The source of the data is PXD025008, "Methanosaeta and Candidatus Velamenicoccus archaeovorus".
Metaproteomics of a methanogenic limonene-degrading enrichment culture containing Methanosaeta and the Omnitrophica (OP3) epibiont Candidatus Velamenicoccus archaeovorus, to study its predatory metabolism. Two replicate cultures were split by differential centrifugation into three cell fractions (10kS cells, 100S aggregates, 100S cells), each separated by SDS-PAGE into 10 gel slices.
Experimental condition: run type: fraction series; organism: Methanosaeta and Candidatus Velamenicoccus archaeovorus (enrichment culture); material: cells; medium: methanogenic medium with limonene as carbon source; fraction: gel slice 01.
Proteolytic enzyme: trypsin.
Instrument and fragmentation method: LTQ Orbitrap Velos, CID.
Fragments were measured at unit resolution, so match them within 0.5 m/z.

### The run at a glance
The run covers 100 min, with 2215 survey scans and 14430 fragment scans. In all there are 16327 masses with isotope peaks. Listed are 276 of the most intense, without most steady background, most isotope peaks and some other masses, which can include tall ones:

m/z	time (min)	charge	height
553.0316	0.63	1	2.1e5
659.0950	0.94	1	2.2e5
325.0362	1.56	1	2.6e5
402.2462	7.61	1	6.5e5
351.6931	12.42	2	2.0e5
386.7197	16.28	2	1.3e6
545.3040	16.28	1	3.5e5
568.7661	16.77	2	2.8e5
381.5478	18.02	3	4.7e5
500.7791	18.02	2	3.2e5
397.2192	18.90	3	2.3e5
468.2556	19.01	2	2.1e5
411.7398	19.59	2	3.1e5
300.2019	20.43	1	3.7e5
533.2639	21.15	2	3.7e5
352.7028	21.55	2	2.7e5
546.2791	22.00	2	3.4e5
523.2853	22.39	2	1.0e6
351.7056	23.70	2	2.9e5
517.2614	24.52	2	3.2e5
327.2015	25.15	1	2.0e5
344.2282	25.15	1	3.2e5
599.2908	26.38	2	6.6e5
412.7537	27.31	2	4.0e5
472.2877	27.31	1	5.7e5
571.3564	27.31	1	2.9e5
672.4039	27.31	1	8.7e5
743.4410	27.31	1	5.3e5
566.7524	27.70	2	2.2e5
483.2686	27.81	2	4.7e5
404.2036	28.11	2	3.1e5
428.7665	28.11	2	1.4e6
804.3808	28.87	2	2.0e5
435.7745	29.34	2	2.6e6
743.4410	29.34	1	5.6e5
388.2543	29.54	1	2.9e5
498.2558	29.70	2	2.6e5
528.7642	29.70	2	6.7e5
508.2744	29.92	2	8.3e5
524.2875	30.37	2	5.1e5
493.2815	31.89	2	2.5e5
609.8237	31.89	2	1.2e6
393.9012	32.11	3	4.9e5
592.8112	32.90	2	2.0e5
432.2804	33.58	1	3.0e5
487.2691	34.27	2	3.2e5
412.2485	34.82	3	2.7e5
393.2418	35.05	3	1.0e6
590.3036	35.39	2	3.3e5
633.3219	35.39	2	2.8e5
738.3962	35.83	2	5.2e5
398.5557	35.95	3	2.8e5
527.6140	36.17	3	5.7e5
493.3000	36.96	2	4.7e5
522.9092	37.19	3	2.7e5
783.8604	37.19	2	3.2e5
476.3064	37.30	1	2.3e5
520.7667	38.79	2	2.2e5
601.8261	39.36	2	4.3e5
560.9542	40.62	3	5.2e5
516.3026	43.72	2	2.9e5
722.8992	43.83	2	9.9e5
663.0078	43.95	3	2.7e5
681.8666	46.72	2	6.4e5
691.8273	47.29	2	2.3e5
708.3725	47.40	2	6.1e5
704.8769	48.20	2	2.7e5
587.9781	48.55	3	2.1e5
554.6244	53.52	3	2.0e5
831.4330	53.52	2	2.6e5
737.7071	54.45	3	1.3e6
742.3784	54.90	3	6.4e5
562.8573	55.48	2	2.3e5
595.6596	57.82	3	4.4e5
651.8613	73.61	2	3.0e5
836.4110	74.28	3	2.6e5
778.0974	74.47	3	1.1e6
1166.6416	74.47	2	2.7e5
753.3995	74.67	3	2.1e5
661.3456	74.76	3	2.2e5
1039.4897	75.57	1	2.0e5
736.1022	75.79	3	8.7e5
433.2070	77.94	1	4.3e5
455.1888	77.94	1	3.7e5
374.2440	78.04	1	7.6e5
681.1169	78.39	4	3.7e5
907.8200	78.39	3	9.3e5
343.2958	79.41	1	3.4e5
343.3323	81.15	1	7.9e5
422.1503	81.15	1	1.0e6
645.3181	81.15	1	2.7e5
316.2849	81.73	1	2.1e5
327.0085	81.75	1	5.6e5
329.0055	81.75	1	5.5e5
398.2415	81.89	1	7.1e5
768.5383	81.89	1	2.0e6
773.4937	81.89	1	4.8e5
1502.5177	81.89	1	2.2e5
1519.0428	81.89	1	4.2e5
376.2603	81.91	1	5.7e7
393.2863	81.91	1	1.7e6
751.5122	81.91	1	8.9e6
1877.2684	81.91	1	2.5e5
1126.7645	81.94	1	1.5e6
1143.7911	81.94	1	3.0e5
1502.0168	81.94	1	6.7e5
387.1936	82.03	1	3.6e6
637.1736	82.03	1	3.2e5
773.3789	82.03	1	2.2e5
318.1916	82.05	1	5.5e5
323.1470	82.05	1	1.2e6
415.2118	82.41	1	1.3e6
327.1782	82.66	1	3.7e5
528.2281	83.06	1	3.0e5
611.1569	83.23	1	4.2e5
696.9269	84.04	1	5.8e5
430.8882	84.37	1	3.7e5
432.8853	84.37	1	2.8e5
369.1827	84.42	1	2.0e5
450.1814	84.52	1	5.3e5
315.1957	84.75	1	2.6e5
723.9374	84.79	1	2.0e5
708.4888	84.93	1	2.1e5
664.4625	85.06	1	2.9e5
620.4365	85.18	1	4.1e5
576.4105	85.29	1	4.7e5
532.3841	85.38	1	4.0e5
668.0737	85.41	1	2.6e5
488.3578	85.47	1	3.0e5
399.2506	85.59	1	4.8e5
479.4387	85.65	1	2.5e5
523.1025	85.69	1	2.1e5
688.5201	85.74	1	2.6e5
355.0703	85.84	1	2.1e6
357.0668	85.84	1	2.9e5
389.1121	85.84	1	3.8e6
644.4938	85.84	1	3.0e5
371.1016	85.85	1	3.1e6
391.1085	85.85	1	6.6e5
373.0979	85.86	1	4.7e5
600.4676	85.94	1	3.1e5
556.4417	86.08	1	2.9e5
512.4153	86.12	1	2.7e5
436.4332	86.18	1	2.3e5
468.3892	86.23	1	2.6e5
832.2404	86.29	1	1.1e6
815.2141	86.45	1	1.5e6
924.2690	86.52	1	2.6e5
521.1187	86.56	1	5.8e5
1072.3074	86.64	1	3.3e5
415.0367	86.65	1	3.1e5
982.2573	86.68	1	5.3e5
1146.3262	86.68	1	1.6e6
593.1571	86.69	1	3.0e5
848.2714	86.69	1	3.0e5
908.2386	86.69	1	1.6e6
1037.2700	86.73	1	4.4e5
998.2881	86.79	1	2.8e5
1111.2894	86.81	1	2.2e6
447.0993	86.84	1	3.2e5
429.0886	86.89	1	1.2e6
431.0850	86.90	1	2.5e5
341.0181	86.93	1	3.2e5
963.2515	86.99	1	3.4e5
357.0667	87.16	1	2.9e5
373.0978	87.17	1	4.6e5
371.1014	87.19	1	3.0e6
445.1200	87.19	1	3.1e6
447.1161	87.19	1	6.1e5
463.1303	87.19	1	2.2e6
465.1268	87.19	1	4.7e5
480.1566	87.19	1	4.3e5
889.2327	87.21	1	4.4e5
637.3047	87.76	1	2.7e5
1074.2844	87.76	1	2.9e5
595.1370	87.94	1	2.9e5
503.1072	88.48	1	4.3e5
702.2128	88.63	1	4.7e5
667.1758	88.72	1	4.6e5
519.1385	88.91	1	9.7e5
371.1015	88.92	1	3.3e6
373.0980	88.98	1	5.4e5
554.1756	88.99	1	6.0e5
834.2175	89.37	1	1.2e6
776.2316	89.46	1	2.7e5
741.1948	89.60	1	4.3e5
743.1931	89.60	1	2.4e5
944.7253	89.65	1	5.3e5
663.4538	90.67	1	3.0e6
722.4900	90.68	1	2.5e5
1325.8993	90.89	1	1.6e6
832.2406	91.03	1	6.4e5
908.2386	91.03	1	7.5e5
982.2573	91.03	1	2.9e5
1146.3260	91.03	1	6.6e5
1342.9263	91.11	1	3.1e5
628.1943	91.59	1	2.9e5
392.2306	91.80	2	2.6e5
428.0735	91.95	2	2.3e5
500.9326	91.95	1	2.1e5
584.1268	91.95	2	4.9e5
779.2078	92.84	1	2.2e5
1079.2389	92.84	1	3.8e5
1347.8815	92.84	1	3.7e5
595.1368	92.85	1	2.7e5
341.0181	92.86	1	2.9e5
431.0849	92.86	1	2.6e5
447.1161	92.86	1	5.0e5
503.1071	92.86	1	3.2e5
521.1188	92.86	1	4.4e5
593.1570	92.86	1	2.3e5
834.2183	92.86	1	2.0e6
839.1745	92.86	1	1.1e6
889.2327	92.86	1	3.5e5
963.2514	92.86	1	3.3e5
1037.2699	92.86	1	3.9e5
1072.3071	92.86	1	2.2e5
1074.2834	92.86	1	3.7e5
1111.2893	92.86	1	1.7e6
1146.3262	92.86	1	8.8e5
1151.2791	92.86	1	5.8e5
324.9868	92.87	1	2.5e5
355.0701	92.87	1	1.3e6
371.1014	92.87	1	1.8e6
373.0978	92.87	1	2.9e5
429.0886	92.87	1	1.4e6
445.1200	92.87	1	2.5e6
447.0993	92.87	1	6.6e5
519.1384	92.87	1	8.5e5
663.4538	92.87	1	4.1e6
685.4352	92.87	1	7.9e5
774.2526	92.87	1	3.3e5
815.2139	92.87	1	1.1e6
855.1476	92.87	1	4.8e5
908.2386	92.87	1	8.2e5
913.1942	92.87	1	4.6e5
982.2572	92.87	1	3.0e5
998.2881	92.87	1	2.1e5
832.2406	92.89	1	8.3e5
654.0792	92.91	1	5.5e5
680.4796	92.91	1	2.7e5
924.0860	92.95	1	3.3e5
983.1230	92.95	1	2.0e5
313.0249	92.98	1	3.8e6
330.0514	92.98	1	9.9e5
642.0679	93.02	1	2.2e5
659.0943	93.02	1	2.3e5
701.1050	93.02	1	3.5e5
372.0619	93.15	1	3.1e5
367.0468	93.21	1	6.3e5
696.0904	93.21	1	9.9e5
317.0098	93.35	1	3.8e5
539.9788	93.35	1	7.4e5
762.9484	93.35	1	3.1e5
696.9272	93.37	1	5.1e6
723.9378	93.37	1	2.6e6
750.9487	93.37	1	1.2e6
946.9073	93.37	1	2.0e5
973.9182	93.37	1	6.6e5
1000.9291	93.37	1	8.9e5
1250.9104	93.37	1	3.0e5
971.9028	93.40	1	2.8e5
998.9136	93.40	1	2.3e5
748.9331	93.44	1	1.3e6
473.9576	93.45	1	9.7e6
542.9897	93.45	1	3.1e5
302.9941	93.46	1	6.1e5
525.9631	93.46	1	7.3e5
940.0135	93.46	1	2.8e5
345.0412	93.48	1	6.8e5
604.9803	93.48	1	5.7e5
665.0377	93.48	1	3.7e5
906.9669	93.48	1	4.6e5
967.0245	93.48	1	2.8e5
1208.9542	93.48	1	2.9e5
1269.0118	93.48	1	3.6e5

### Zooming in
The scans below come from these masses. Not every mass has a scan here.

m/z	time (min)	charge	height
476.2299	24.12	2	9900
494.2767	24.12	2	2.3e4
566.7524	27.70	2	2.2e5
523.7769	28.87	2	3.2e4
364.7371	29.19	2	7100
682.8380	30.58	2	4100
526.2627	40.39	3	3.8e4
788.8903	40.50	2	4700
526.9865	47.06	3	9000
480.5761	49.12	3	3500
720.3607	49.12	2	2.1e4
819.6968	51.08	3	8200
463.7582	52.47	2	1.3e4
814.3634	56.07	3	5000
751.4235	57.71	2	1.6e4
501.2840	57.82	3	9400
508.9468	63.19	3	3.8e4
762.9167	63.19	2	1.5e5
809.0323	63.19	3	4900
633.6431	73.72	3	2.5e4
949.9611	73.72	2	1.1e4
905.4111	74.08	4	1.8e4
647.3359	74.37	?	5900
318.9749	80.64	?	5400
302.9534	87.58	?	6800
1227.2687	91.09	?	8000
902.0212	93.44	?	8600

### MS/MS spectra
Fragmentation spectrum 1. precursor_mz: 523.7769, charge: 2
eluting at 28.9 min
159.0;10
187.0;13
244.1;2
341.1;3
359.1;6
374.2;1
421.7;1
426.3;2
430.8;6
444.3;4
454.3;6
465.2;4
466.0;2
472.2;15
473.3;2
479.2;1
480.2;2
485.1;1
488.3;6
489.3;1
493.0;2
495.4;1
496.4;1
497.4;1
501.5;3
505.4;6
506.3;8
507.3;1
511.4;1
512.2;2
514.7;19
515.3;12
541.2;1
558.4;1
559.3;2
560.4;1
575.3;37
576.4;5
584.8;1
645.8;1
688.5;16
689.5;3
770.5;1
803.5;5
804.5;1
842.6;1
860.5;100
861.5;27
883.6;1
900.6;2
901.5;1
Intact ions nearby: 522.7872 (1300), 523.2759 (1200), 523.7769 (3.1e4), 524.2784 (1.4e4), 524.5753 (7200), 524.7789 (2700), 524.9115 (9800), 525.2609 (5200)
Assigned peaks:
y4	488.3
y5	575.3
y6	688.5
y7	803.5
y8	860.5
y8(2+)	430.8
b2	187.0
b4	359.1
b5	472.2
b6	559.3
b9	900.6
b4-H2O	341.1
b5-H2O	454.3
a2	159.0
a5	444.3
precursor-H2O(2+)	514.7
b5 M+1	473.3
y4 M+1	489.3
y5 M+1	576.4
y6 M+1	689.5
y7 M+1	804.5
y8 M+1	861.5
b9 M+1	901.5
Putative peptide: SVGDISNNLK
Probability correct: 99%

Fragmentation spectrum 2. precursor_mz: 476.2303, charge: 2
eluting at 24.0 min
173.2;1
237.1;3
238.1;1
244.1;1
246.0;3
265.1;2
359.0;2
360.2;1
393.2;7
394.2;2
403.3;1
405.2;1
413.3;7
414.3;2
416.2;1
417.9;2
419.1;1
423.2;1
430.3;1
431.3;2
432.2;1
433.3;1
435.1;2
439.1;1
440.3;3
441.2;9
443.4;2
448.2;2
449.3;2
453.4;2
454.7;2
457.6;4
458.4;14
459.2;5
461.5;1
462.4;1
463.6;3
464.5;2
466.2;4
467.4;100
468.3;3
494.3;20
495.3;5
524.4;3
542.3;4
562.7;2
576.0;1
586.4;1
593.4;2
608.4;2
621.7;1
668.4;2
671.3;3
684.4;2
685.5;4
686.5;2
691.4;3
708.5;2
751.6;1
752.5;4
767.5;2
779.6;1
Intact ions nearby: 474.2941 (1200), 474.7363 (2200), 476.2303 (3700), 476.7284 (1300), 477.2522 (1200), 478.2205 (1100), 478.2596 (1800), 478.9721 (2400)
Assigned peaks:
y2	246.0
y3	393.2
y4	494.3
y6	708.5
b4	458.4
y6-NH3	691.4
b4-H2O	440.3
b4-NH3	441.2
b5-NH3	542.3
precursor-H2O(2+)	467.4
y3 M+1	394.2
b4 M+1	459.2
y4 M+1	495.3
Putative peptide: QDDVTFAR
Probability correct: 99%

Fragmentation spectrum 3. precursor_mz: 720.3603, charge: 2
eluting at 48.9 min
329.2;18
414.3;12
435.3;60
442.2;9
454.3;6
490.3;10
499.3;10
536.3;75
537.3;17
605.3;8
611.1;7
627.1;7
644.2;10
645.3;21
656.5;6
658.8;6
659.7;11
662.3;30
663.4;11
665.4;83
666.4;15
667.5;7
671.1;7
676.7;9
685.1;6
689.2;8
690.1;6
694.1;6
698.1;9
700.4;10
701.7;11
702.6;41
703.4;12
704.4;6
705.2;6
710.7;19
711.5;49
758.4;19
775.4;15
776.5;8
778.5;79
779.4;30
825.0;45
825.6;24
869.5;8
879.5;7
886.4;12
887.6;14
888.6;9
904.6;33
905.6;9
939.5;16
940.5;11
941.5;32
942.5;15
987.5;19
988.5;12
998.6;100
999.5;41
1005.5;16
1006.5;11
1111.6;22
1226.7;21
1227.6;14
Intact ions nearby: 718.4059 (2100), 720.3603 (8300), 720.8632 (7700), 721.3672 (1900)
Assigned peaks:
y3	435.3
y4	536.3
y5	665.4
y6	778.5
y7	941.5
y8	998.6
y9	1111.6
y10	1226.7
y11(2+)	671.1
b3	329.2
b4	442.2
b5	499.3
b6	662.3
b7	775.4
b8	904.6
b9	1005.5
b6-NH3	645.3
b7-NH3	758.4
b8-H2O	886.4
b9-H2O	987.5
a4	414.3
precursor-H2O(2+)	711.5
y4 M+1	537.3
b6 M+1	663.4
y5 M+1	666.4
b7 M+1	776.5
y6 M+1	779.4
b8 M+1	905.6
y7 M+1	942.5
y8 M+1	999.5
b9 M+1	1006.5
y10 M+1	1227.6
Putative peptide: VNDLGYLETPYR
Probability correct: 99%

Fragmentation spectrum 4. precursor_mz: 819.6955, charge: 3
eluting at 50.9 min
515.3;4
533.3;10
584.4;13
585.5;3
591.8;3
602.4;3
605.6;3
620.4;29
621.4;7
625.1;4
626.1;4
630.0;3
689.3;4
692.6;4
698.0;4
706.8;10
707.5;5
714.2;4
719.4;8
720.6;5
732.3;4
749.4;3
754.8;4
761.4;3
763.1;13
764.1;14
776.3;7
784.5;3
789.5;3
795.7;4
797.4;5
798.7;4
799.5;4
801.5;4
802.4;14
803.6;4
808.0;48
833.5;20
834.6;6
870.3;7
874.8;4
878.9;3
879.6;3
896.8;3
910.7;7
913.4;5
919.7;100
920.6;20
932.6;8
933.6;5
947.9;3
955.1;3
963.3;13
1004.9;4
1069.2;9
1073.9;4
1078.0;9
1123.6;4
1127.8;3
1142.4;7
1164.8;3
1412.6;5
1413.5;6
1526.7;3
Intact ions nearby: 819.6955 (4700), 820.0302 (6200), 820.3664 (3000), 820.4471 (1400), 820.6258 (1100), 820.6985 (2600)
Assigned peaks:
y4	533.3
y5	620.4
y6	719.4
y7	833.5
y8	932.6
b7	879.6
b9	1123.6
b12	1412.6
b12(2+)	706.8
b13(2+)	763.1
b16(2+)	919.7
b17(2+)	963.3
b19(2+)	1078.0
y4-H2O	515.3
b19-H2O(2+)	1069.2
y5 M+1	621.4
y7 M+1	834.6
y8 M+1	933.6
Putative peptide: INEDM[+15.9949]LM[+15.9949]DESSDIVNVSTEQR
Probability correct: 99%

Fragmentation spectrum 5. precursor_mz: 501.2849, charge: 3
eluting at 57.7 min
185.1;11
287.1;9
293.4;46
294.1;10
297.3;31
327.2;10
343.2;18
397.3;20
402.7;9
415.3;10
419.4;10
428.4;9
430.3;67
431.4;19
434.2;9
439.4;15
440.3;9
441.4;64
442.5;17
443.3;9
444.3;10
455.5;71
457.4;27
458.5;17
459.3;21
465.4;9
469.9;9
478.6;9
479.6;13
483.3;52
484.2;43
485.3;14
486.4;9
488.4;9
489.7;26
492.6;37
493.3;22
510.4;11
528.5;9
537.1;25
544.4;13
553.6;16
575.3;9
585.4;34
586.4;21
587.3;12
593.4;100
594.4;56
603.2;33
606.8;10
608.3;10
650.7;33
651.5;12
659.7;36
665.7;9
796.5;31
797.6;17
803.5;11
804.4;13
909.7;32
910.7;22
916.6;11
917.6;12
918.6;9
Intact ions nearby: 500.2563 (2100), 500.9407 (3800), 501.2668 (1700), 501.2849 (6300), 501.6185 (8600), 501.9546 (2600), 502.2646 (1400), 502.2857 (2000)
Assigned peaks:
y3	343.2
y4	430.3
y5	593.4
y5(2+)	297.3
y8(2+)	439.4
y10(2+)	553.6
y11(2+)	603.2
y12(2+)	659.7
b2	185.1
b4	397.3
b5	510.4
b8	796.5
b9	909.7
b9(2+)	455.5
b10(2+)	537.1
y5-H2O	575.3
y4 M+1	431.4
b8 M+1	797.6
b9 M+1	910.7
Putative peptide: LAIVLDGNIYSAPR
Probability correct: 99%

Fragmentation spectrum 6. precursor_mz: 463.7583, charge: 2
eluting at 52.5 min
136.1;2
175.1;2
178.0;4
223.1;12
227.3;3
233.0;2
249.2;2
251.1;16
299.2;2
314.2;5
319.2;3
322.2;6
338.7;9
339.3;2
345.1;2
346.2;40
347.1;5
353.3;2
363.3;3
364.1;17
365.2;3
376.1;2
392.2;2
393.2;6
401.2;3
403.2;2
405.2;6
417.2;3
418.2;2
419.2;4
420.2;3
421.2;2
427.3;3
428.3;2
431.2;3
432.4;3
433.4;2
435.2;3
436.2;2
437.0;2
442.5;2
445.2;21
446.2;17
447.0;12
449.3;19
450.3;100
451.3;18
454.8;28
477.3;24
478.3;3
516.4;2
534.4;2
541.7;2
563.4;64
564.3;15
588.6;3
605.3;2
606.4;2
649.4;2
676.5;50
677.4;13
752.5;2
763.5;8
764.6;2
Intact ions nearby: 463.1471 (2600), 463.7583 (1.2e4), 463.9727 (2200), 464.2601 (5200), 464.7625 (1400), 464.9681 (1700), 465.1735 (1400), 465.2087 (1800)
Assigned peaks:
y1	175.1
y2	322.2
y3	393.2
y4	450.3
y5	563.4
y6	676.5
y6(2+)	338.7
y7	763.5
b2	251.1
b3	364.1
b4	477.3
b6	605.3
b3-H2O	346.2
a2	223.1
a4	449.3
precursor-H2O(2+)	454.8
b3 M+1	365.2
y4 M+1	451.3
b4 M+1	478.3
y5 M+1	564.3
y6 M+1	677.4
y7 M+1	764.6
Putative peptide: YSILGAFR
Probability correct: 99%

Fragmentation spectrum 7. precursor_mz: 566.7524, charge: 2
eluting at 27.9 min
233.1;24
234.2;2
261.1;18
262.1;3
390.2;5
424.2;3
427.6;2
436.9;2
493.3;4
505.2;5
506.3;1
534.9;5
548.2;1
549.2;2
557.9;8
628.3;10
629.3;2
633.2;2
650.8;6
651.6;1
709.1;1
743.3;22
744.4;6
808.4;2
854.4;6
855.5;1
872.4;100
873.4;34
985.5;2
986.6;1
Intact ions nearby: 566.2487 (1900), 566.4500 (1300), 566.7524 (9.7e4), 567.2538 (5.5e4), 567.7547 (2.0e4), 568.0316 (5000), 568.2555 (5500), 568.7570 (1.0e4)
Assigned peaks:
y4	424.2
y6	628.3
y7	743.3
y8	872.4
y9(2+)	493.3
b3	390.2
b4	505.2
a2	233.1
y3 or b2	261.1
precursor-H2O(2+)	557.9
b4 M+1	506.3
y6 M+1	629.3
y7 M+1	744.4
y8 M+1	873.4
Putative peptide: FIEDGM[+15.9949]YGGK
Probability correct: 99%

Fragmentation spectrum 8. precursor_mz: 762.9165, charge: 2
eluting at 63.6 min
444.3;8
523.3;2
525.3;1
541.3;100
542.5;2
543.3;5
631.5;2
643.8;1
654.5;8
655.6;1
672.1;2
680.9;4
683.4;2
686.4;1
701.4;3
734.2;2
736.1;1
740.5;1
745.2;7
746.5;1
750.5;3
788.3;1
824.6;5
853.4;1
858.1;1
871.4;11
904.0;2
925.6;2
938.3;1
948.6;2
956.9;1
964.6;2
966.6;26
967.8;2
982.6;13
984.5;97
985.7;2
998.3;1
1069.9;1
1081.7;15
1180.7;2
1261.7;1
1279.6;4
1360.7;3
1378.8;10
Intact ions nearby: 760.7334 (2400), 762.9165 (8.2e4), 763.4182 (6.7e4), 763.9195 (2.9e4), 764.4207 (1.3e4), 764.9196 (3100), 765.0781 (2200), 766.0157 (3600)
Assigned peaks:
y5	541.3
y6	654.5
y8	824.6
y10	982.6
y11	1081.7
y12	1180.7
b6	543.3
b8	701.4
b10	871.4
b11	984.5
b15	1378.8
y7-NH3	750.5
b11-H2O	966.6
b15-H2O	1360.7
y6 M+1	655.6
b11 M+1	985.7
Putative peptide: DASAVVGTGLLPPTVQ
Probability correct: 99%

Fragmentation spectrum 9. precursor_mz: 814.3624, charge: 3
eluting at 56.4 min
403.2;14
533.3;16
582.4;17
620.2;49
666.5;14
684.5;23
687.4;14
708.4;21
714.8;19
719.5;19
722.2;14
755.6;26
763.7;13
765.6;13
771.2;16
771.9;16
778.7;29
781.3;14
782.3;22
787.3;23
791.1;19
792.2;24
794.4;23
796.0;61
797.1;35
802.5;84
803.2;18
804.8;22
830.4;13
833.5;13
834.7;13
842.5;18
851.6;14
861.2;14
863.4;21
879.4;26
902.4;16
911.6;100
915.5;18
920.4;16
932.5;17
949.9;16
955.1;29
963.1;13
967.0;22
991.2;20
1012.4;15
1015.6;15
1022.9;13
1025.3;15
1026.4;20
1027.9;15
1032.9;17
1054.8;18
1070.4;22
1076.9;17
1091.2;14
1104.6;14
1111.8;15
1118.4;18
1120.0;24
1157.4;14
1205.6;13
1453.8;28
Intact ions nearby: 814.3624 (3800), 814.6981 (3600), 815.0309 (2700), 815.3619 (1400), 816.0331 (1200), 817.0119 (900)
Against scan 4, the neutral mass is about 16.00 Da lighter. The peaks in common include that scan's y4, y5, y6, y7 and y8. Moved by the same mass, divided by the ion's charge: scan 4's b13(2+) to 755.6, b16(2+) to 911.6, b17(2+) to 955.1, b19(2+) to 1070.4.
Assigned peaks:
y4	533.3
y5	620.2
y6	719.5
y7	833.5
y8	932.5
y16(2+)	920.4
b13(2+)	755.6
b14(2+)	804.8
b16(2+)	911.6
b17(2+)	955.1
b19(2+)	1070.4
b14-H2O(2+)	796.0
b7 or y15(2+)	863.4
Putative peptide: INEDMLM[+15.9949]DESSDIVNVSTEQR
Probability correct: 75%
Other possibilities: INEDM[+15.9949]LMDESSDIVNVSTEQR, probability 10%

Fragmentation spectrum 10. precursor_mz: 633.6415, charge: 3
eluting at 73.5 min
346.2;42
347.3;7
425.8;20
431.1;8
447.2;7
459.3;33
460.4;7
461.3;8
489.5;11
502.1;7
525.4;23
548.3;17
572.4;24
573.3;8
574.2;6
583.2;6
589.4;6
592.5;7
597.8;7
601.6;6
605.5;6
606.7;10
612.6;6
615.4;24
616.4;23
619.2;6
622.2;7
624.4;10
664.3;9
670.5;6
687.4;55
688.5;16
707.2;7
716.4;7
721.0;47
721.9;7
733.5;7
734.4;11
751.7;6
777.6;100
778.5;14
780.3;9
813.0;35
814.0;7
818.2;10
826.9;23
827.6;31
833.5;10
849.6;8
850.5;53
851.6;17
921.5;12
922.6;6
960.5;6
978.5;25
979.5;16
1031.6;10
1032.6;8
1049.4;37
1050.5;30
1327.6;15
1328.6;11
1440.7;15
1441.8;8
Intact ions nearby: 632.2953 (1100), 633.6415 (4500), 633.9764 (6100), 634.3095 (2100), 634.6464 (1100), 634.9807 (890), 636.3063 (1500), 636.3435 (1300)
Assigned peaks:
y3	346.2
y4	459.3
y5	572.4
y6	687.4
y7	850.5
y7(2+)	425.8
y8	921.5
y8(2+)	461.3
y10(2+)	583.2
y14(2+)	826.9
b4	447.2
b5	548.3
b6	734.4
b8	978.5
b8(2+)	489.5
b9	1049.4
b9(2+)	525.4
b10(2+)	606.7
b11	1327.6
b11(2+)	664.3
b12	1440.7
b12(2+)	721.0
b13(2+)	777.6
b14(2+)	813.0
y7-NH3	833.5
y14-H2O(2+)	818.2
b6-H2O	716.4
b8-H2O	960.5
b10-H2O(2+)	597.8
y4 M+1	460.4
y5 M+1	573.3
y6 M+1	688.5
y7 M+1	851.6
y8 M+1	922.6
b8 M+1	979.5
b11 M+1	1328.6
b12 M+1	1441.8
Putative peptide: FVEATWDEAYDLIAQK
Probability correct: 99%

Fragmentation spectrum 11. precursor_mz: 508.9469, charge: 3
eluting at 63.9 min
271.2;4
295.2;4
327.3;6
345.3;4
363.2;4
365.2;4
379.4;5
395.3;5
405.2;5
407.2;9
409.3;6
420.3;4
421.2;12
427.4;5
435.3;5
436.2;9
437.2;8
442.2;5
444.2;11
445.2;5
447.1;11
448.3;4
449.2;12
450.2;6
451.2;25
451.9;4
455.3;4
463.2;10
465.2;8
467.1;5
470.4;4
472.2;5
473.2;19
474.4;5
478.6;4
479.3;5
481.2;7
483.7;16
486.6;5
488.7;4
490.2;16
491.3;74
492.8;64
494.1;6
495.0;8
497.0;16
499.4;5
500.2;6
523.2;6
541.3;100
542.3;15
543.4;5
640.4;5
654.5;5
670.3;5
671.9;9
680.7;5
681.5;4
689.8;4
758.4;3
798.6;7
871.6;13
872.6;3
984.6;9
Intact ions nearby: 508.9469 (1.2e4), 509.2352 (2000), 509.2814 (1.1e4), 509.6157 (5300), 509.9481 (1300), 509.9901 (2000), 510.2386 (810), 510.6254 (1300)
Same neutral mass as scan 8, in a different charge state and at about the same time. Recurring here: that scan's b10, b11, y5 and y6.
Assigned peaks:
y5	541.3
y6	654.5
b4	345.3
b9	758.4
b10	871.6
b10(2+)	436.2
b11	984.6
b11(2+)	492.8
y4 or b5	444.2
y5 M+1	542.3
b10 M+1	872.6
Putative peptide: DASAVVGTGLLPPTVQ
Probability correct: 90%

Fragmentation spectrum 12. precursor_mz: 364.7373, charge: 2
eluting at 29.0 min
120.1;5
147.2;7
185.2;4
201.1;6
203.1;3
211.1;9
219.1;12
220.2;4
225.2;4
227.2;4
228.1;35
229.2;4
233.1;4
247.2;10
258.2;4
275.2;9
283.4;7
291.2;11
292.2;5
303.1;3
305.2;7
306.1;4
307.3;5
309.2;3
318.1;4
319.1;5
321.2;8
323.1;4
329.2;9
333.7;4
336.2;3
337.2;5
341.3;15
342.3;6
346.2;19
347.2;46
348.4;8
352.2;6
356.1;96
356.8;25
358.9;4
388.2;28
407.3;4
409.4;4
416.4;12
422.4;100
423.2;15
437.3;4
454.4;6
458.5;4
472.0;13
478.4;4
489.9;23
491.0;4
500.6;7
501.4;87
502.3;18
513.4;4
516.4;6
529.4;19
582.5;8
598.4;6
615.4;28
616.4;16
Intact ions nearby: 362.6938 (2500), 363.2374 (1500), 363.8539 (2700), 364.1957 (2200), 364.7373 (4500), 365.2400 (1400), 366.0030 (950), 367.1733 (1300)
Assigned peaks:
y1	147.2
y3	275.2
y4	388.2
y5	501.4
y6	615.4
b2	228.1
b3	341.3
b4	454.4
b6	582.5
y3-NH3	258.2
y6-NH3	598.4
b2-NH3	211.1
b4-NH3	437.3
precursor-H2O(2+)	356.1
y5 M+1	502.3
Putative peptide: LNLIAGK
Probability correct: 50%
Other possibilities: INILAGK, probability 50%

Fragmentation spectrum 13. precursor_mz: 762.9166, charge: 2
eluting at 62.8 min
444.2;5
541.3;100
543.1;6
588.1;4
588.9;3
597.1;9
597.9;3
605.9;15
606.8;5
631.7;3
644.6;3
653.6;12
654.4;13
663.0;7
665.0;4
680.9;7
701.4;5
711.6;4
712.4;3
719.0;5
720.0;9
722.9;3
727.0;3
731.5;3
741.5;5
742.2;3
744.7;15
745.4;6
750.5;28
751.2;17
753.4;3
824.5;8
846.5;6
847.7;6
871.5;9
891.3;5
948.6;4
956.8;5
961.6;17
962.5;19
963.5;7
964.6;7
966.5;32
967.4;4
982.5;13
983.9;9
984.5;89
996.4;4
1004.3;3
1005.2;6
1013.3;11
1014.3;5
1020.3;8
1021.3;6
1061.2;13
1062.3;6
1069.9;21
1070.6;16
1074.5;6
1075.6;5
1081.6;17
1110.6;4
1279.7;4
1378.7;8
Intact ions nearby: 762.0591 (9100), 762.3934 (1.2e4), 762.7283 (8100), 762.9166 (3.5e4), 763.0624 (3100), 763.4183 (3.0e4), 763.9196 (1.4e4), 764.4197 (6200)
Same precursor as scan 8. The peaks in common include that scan's b8, b10, b11, b15, y5, y6, y8 and y10.
Assigned peaks:
y5	541.3
y6	654.4
y8	824.5
y10	982.5
b8	701.4
b10	871.5
b11	984.5
b14	1279.7
b15	1378.7
y7-NH3	750.5
y10-H2O	964.6
b11-H2O	966.5
y11 or b12	1081.6
b11-H2O M+1	967.4
Putative peptide: DASAVVGTGLLPPTVQ
Probability correct: 99%

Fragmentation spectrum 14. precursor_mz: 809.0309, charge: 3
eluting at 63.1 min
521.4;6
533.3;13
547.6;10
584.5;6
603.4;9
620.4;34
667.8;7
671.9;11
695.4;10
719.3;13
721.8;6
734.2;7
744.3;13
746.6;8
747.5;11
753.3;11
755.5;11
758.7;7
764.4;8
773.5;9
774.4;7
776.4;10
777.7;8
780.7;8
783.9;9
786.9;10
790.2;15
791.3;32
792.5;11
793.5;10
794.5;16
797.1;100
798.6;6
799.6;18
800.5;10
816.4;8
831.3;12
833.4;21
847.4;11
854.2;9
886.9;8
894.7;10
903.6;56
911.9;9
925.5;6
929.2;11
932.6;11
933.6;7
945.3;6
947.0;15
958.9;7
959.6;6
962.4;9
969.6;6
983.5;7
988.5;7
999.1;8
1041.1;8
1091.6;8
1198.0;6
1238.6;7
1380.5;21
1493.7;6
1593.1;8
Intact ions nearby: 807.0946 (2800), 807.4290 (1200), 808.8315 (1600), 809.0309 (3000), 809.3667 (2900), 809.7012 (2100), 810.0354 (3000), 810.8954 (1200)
Against scan 4, this peptide measures about 31.99 Da lighter. Shared peaks include scan 4's y4, y5, y6, y7 and y8. Shifted by that mass, divided by the ion's charge: scan 4's b7 to 847.4, b9 to 1091.6, b12 to 1380.5, b13(2+) to 747.5, b16(2+) to 903.6.
Assigned peaks:
y4	533.3
y5	620.4
y6	719.3
y7	833.4
y8	932.6
y12(2+)	667.8
y14(2+)	790.2
y16(2+)	911.9
b7	847.4
b8	962.4
b9	1091.6
b12	1380.5
b13	1493.7
b13(2+)	747.5
b14(2+)	797.1
b15(2+)	854.2
b16(2+)	903.6
b17(2+)	947.0
y7-NH3	816.4
b8-NH3	945.3
b16-H2O(2+)	894.7
b18-H2O(2+)	988.5
b5 or y5-NH3	603.4
y8 M+1	933.6
Putative peptide: INEDMLMDESSDIVNVSTEQR
Probability correct: 99%

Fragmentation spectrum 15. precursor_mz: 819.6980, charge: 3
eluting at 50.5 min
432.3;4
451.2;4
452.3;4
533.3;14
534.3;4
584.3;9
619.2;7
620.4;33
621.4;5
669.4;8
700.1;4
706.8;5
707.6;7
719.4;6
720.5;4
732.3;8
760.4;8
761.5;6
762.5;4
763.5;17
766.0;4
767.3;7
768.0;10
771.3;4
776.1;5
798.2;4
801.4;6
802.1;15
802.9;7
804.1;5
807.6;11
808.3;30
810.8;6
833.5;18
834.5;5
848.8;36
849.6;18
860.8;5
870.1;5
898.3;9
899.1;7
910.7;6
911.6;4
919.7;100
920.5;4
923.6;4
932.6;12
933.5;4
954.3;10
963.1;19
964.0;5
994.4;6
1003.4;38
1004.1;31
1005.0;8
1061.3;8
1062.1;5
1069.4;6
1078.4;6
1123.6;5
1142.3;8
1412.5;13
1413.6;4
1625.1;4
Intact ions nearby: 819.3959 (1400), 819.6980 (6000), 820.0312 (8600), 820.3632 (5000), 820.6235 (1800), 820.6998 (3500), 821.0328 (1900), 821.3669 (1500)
The same precursor as scan 4 and at about the same time. The peaks in common include scan 4's b13(2+), b16(2+), b17(2+), y4, y5, y6, y7 and y8.
Assigned peaks:
y3	432.3
y4	533.3
y5	620.4
y6	719.4
y7	833.5
y8	932.6
b5	619.2
b8	994.4
b9	1123.6
b12	1412.5
b12(2+)	706.8
b13(2+)	763.5
b15(2+)	870.1
b16(2+)	919.7
b17(2+)	963.1
b6 or y13(2+)	732.3
y4 M+1	534.3
y5 M+1	621.4
y7 M+1	834.5
y8 M+1	933.5
b12 M+1	1413.6
Putative peptide: INEDM[+15.9949]LM[+15.9949]DESSDIVNVSTEQR
Probability correct: 99%

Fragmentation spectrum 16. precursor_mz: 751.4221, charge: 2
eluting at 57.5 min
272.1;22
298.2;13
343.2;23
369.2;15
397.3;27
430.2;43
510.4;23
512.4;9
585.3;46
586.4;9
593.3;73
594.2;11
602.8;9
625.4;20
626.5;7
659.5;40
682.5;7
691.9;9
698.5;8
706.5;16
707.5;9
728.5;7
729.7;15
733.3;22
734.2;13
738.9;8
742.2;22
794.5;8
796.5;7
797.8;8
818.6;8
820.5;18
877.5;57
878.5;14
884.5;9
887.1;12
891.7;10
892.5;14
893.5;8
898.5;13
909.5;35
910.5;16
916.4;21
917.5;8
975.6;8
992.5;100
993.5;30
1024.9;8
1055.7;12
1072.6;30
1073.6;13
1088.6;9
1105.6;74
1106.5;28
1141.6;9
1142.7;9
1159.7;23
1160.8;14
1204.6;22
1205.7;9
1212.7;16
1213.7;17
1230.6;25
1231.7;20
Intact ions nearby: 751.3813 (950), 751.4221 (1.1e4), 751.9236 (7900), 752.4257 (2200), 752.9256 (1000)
The same neutral mass as scan 5, in a different charge state and at about the same time. The peaks in common include scan 5's b4, b5, b8, b9, y3, y4, y5 and y12(2+).
Assigned peaks:
y2	272.1
y3	343.2
y4	430.2
y5	593.3
y6	706.5
y7	820.5
y8	877.5
y9	992.5
y10	1105.6
y11	1204.6
y12(2+)	659.5
b3	298.2
b4	397.3
b5	510.4
b6	625.4
b7	682.5
b8	796.5
b9	909.5
b10	1072.6
b11	1159.7
b12	1230.6
y9-NH3	975.6
b9-NH3	892.5
b11-H2O	1141.6
b12-H2O	1212.7
b12-NH3	1213.7
a4	369.2
y5 M+1	594.2
b6 M+1	626.5
y6 M+1	707.5
y8 M+1	878.5
b9-NH3 M+1	893.5
b9 M+1	910.5
y9 M+1	993.5
b10 M+1	1073.6
y10 M+1	1106.5
b11 M+1	1160.8
y11 M+1	1205.7
b12 M+1	1231.7
Putative peptide: LAIVLDGNIYSAPR
Probability correct: 99%

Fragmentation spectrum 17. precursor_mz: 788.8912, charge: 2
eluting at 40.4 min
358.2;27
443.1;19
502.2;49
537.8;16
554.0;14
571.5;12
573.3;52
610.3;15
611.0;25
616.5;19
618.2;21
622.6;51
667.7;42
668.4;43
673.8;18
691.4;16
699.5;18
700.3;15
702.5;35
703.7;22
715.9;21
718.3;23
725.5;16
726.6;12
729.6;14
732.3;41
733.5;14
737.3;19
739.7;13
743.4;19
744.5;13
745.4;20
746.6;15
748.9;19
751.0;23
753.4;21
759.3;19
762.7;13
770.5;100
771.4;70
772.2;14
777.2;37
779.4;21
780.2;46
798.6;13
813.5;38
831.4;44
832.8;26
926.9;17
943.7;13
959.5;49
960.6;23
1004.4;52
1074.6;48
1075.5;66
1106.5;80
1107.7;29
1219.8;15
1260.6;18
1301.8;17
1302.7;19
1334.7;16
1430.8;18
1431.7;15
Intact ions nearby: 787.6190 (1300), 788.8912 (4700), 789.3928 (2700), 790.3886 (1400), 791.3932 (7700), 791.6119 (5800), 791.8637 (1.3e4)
Assigned peaks:
y4	502.2
y5	573.3
y6	702.5
y7	831.4
y8	959.5
y9	1106.5
y9(2+)	554.0
y10(2+)	610.3
y11	1334.7
y11(2+)	667.7
y12(2+)	732.3
b3	358.2
b5	618.2
b8	1004.4
b9	1075.5
b12	1430.8
b12(2+)	715.9
precursor-H2O(2+)	780.2
y8 M+1	960.6
y9 M+1	1107.7
b12 M+1	1431.7
Putative peptide: IEDIFKEEAPEEK
Probability correct: 99%

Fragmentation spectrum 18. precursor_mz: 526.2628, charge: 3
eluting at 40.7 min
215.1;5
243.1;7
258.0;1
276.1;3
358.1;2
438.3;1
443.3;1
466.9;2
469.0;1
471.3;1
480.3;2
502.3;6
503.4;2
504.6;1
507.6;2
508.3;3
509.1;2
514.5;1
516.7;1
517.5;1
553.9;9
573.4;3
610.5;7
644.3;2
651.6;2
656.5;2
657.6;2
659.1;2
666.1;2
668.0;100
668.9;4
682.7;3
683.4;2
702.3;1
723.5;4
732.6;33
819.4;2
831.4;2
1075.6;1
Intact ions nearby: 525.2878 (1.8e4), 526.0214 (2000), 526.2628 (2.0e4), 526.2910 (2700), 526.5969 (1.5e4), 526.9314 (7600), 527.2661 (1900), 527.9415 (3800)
Same neutral mass as scan 17, at another charge and at about the same time. Recurring here: scan 17's b3, y4, y5, y6, y9(2+), y10(2+), y11(2+) and y12(2+).
Assigned peaks:
y2	276.1
y4	502.3
y5	573.4
y6	702.3
y8(2+)	480.3
y9(2+)	553.9
y10(2+)	610.5
y11(2+)	668.0
y12(2+)	732.6
b2	243.1
b3	358.1
y12-H2O(2+)	723.5
a2	215.1
y4 M+1	503.4
Putative peptide: IEDIFKEEAPEEK
Probability correct: 99%

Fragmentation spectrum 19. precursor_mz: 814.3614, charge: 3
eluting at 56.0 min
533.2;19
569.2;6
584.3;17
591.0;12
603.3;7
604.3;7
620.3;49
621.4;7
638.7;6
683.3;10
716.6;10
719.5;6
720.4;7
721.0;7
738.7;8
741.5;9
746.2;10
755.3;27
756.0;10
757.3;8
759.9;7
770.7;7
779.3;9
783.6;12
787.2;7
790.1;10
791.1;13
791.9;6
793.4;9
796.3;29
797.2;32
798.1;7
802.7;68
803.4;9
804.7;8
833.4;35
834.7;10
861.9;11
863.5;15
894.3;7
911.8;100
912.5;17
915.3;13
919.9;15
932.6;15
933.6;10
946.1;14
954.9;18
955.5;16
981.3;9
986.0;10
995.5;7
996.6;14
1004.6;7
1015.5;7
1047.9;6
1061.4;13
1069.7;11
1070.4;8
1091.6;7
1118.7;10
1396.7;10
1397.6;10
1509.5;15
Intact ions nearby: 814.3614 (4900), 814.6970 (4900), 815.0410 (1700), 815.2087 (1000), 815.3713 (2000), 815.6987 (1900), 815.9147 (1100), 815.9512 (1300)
Relative to scan 4, the neutral mass is about 16.00 Da lighter. Shared peaks include scan 4's y4, y5, y6, y7 and y8. Moved by the same mass, divided by the ion's charge: that scan's b12 to 1396.7, b13(2+) to 755.3, b16(2+) to 911.8, b17(2+) to 954.9.
Assigned peaks:
y4	533.2
y5	620.3
y6	719.5
y7	833.4
y8	932.6
y14(2+)	790.1
y16(2+)	919.9
b12	1396.7
b13	1509.5
b13(2+)	755.3
b14(2+)	804.7
b15(2+)	861.9
b16(2+)	911.8
b17(2+)	954.9
b17-H2O(2+)	946.1
b18-H2O(2+)	996.6
y15(2+) or b7	863.5
y5 M+1	621.4
y8 M+1	933.6
b12 M+1	1397.6
Putative peptide: INEDMLM[+15.9949]DESSDIVNVSTEQR
Probability correct: 85%

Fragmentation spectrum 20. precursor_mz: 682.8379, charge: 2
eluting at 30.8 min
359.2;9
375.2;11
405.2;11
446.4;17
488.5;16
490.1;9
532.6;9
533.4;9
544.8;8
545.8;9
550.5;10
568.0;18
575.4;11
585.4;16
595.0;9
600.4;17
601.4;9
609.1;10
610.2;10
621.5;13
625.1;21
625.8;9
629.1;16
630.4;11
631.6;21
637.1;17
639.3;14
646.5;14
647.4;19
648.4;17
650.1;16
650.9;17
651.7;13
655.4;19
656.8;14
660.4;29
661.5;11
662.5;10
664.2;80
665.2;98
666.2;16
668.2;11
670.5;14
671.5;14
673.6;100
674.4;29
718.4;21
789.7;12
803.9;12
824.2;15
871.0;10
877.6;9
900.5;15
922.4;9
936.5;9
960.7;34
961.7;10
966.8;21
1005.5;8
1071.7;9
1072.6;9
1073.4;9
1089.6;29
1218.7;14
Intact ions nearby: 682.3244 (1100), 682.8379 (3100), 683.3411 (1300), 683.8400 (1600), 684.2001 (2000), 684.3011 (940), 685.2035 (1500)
Assigned peaks:
y3	375.2
y4	488.5
y6	718.4
y8	960.7
b4	405.2
b6	647.4
b11	1218.7
y5-NH3 or y11-H2O(2+)	600.4
y9 or b10	1089.6
precursor-H2O(2+)	673.6
y8 M+1	961.7
Putative peptide: FGAENQTELVEK
Probability correct: 99%

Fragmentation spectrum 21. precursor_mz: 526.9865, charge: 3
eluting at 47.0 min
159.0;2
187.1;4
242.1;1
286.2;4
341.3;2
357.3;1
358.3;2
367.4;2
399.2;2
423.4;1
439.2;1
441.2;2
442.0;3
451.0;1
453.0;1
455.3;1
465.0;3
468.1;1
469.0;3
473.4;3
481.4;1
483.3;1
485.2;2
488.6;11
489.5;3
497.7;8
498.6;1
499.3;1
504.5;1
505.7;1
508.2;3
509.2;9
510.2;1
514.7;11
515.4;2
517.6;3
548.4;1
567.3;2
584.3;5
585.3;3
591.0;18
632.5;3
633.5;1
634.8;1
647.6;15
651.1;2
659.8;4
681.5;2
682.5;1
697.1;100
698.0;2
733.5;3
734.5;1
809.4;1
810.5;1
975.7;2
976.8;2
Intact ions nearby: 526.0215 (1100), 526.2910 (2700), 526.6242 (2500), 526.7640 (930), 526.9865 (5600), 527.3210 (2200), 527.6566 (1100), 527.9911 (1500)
Assigned peaks:
y5	584.3
y11(2+)	591.0
y12(2+)	647.6
y13(2+)	697.1
b2	187.1
b3	286.2
a2	159.0
Putative peptide: SVVLPGEALEVKPIK
Probability correct: 95%

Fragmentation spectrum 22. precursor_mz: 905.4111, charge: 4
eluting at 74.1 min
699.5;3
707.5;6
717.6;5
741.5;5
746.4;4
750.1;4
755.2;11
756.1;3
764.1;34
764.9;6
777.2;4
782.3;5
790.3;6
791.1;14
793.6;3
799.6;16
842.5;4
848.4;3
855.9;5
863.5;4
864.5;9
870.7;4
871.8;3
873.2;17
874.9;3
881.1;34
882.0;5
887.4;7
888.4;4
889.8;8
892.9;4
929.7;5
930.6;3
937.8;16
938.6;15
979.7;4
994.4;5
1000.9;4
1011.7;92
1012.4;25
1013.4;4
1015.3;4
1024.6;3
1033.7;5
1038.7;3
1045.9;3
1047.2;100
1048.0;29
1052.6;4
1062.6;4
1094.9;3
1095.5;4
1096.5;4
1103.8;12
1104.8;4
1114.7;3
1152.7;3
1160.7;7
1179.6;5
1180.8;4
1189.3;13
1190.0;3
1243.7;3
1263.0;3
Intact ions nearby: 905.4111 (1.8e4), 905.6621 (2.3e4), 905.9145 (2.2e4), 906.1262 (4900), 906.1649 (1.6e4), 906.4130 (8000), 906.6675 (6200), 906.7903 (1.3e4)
Assigned peaks:
y10	1062.6
y16(2+)	881.1
y17(2+)	937.8
y18(2+)	1011.7
y19(2+)	1047.2
y20(2+)	1103.8
y22(2+)	1189.3
b7	863.5
b8	994.4
b9	1095.5
b13(2+)	764.1
b14(2+)	799.6
b15(2+)	873.2
Putative peptide: YYHVNADMTFGNLAFNPDDYHAAVDEVIAAM[+15.9949]K
Probability correct: 99%

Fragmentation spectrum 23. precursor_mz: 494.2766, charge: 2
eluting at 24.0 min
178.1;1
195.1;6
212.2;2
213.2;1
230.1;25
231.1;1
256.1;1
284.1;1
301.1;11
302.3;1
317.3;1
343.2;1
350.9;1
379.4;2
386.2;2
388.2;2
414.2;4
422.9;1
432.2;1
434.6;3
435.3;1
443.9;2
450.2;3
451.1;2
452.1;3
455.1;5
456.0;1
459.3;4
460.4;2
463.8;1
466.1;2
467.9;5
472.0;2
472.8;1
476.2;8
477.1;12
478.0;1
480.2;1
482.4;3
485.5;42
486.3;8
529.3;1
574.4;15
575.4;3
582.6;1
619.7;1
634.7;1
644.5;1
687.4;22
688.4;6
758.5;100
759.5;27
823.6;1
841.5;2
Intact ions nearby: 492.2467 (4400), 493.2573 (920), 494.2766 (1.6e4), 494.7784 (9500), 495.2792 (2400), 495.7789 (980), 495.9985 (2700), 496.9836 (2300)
Assigned peaks:
y5	459.3
y6	574.4
y7	687.4
y8	758.5
y9(2+)	443.9
b2	230.1
b3	301.1
b4	414.2
b2-H2O	212.2
a4	386.2
precursor-H2O(2+)	485.5
y5 M+1	460.4
y6 M+1	575.4
y7 M+1	688.4
y8 M+1	759.5
Putative peptide: TQAIDAAGIK
Probability correct: 99%

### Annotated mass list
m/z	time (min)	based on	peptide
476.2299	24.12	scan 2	QDDVTFAR
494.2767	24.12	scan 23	TQAIDAAGIK
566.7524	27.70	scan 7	FIEDGM[+15.9949]YGGK
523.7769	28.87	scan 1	SVGDISNNLK
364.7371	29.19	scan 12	LNLIAGK (I or L uncertain)
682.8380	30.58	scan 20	FGAENQTELVEK
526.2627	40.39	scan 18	IEDIFKEEAPEEK
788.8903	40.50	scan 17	IEDIFKEEAPEEK
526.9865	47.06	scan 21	SVVLPGEALEVKPIK
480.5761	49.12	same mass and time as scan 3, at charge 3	VNDLGYLETPYR
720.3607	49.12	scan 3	VNDLGYLETPYR
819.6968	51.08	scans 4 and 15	INEDM[+15.9949]LM[+15.9949]DESSDIVNVSTEQR
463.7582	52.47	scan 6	YSILGAFR
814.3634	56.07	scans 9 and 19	INEDMLM[+15.9949]DESSDIVNVSTEQR
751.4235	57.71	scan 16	LAIVLDGNIYSAPR
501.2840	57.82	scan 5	LAIVLDGNIYSAPR
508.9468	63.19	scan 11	DASAVVGTGLLPPTVQ
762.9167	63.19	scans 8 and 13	DASAVVGTGLLPPTVQ
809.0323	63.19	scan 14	INEDMLMDESSDIVNVSTEQR
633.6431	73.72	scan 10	FVEATWDEAYDLIAQK
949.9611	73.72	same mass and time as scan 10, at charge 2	FVEATWDEAYDLIAQK
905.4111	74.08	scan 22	YYHVNADMTFGNLAFNPDDYHAAVDEVIAAM[+15.9949]K
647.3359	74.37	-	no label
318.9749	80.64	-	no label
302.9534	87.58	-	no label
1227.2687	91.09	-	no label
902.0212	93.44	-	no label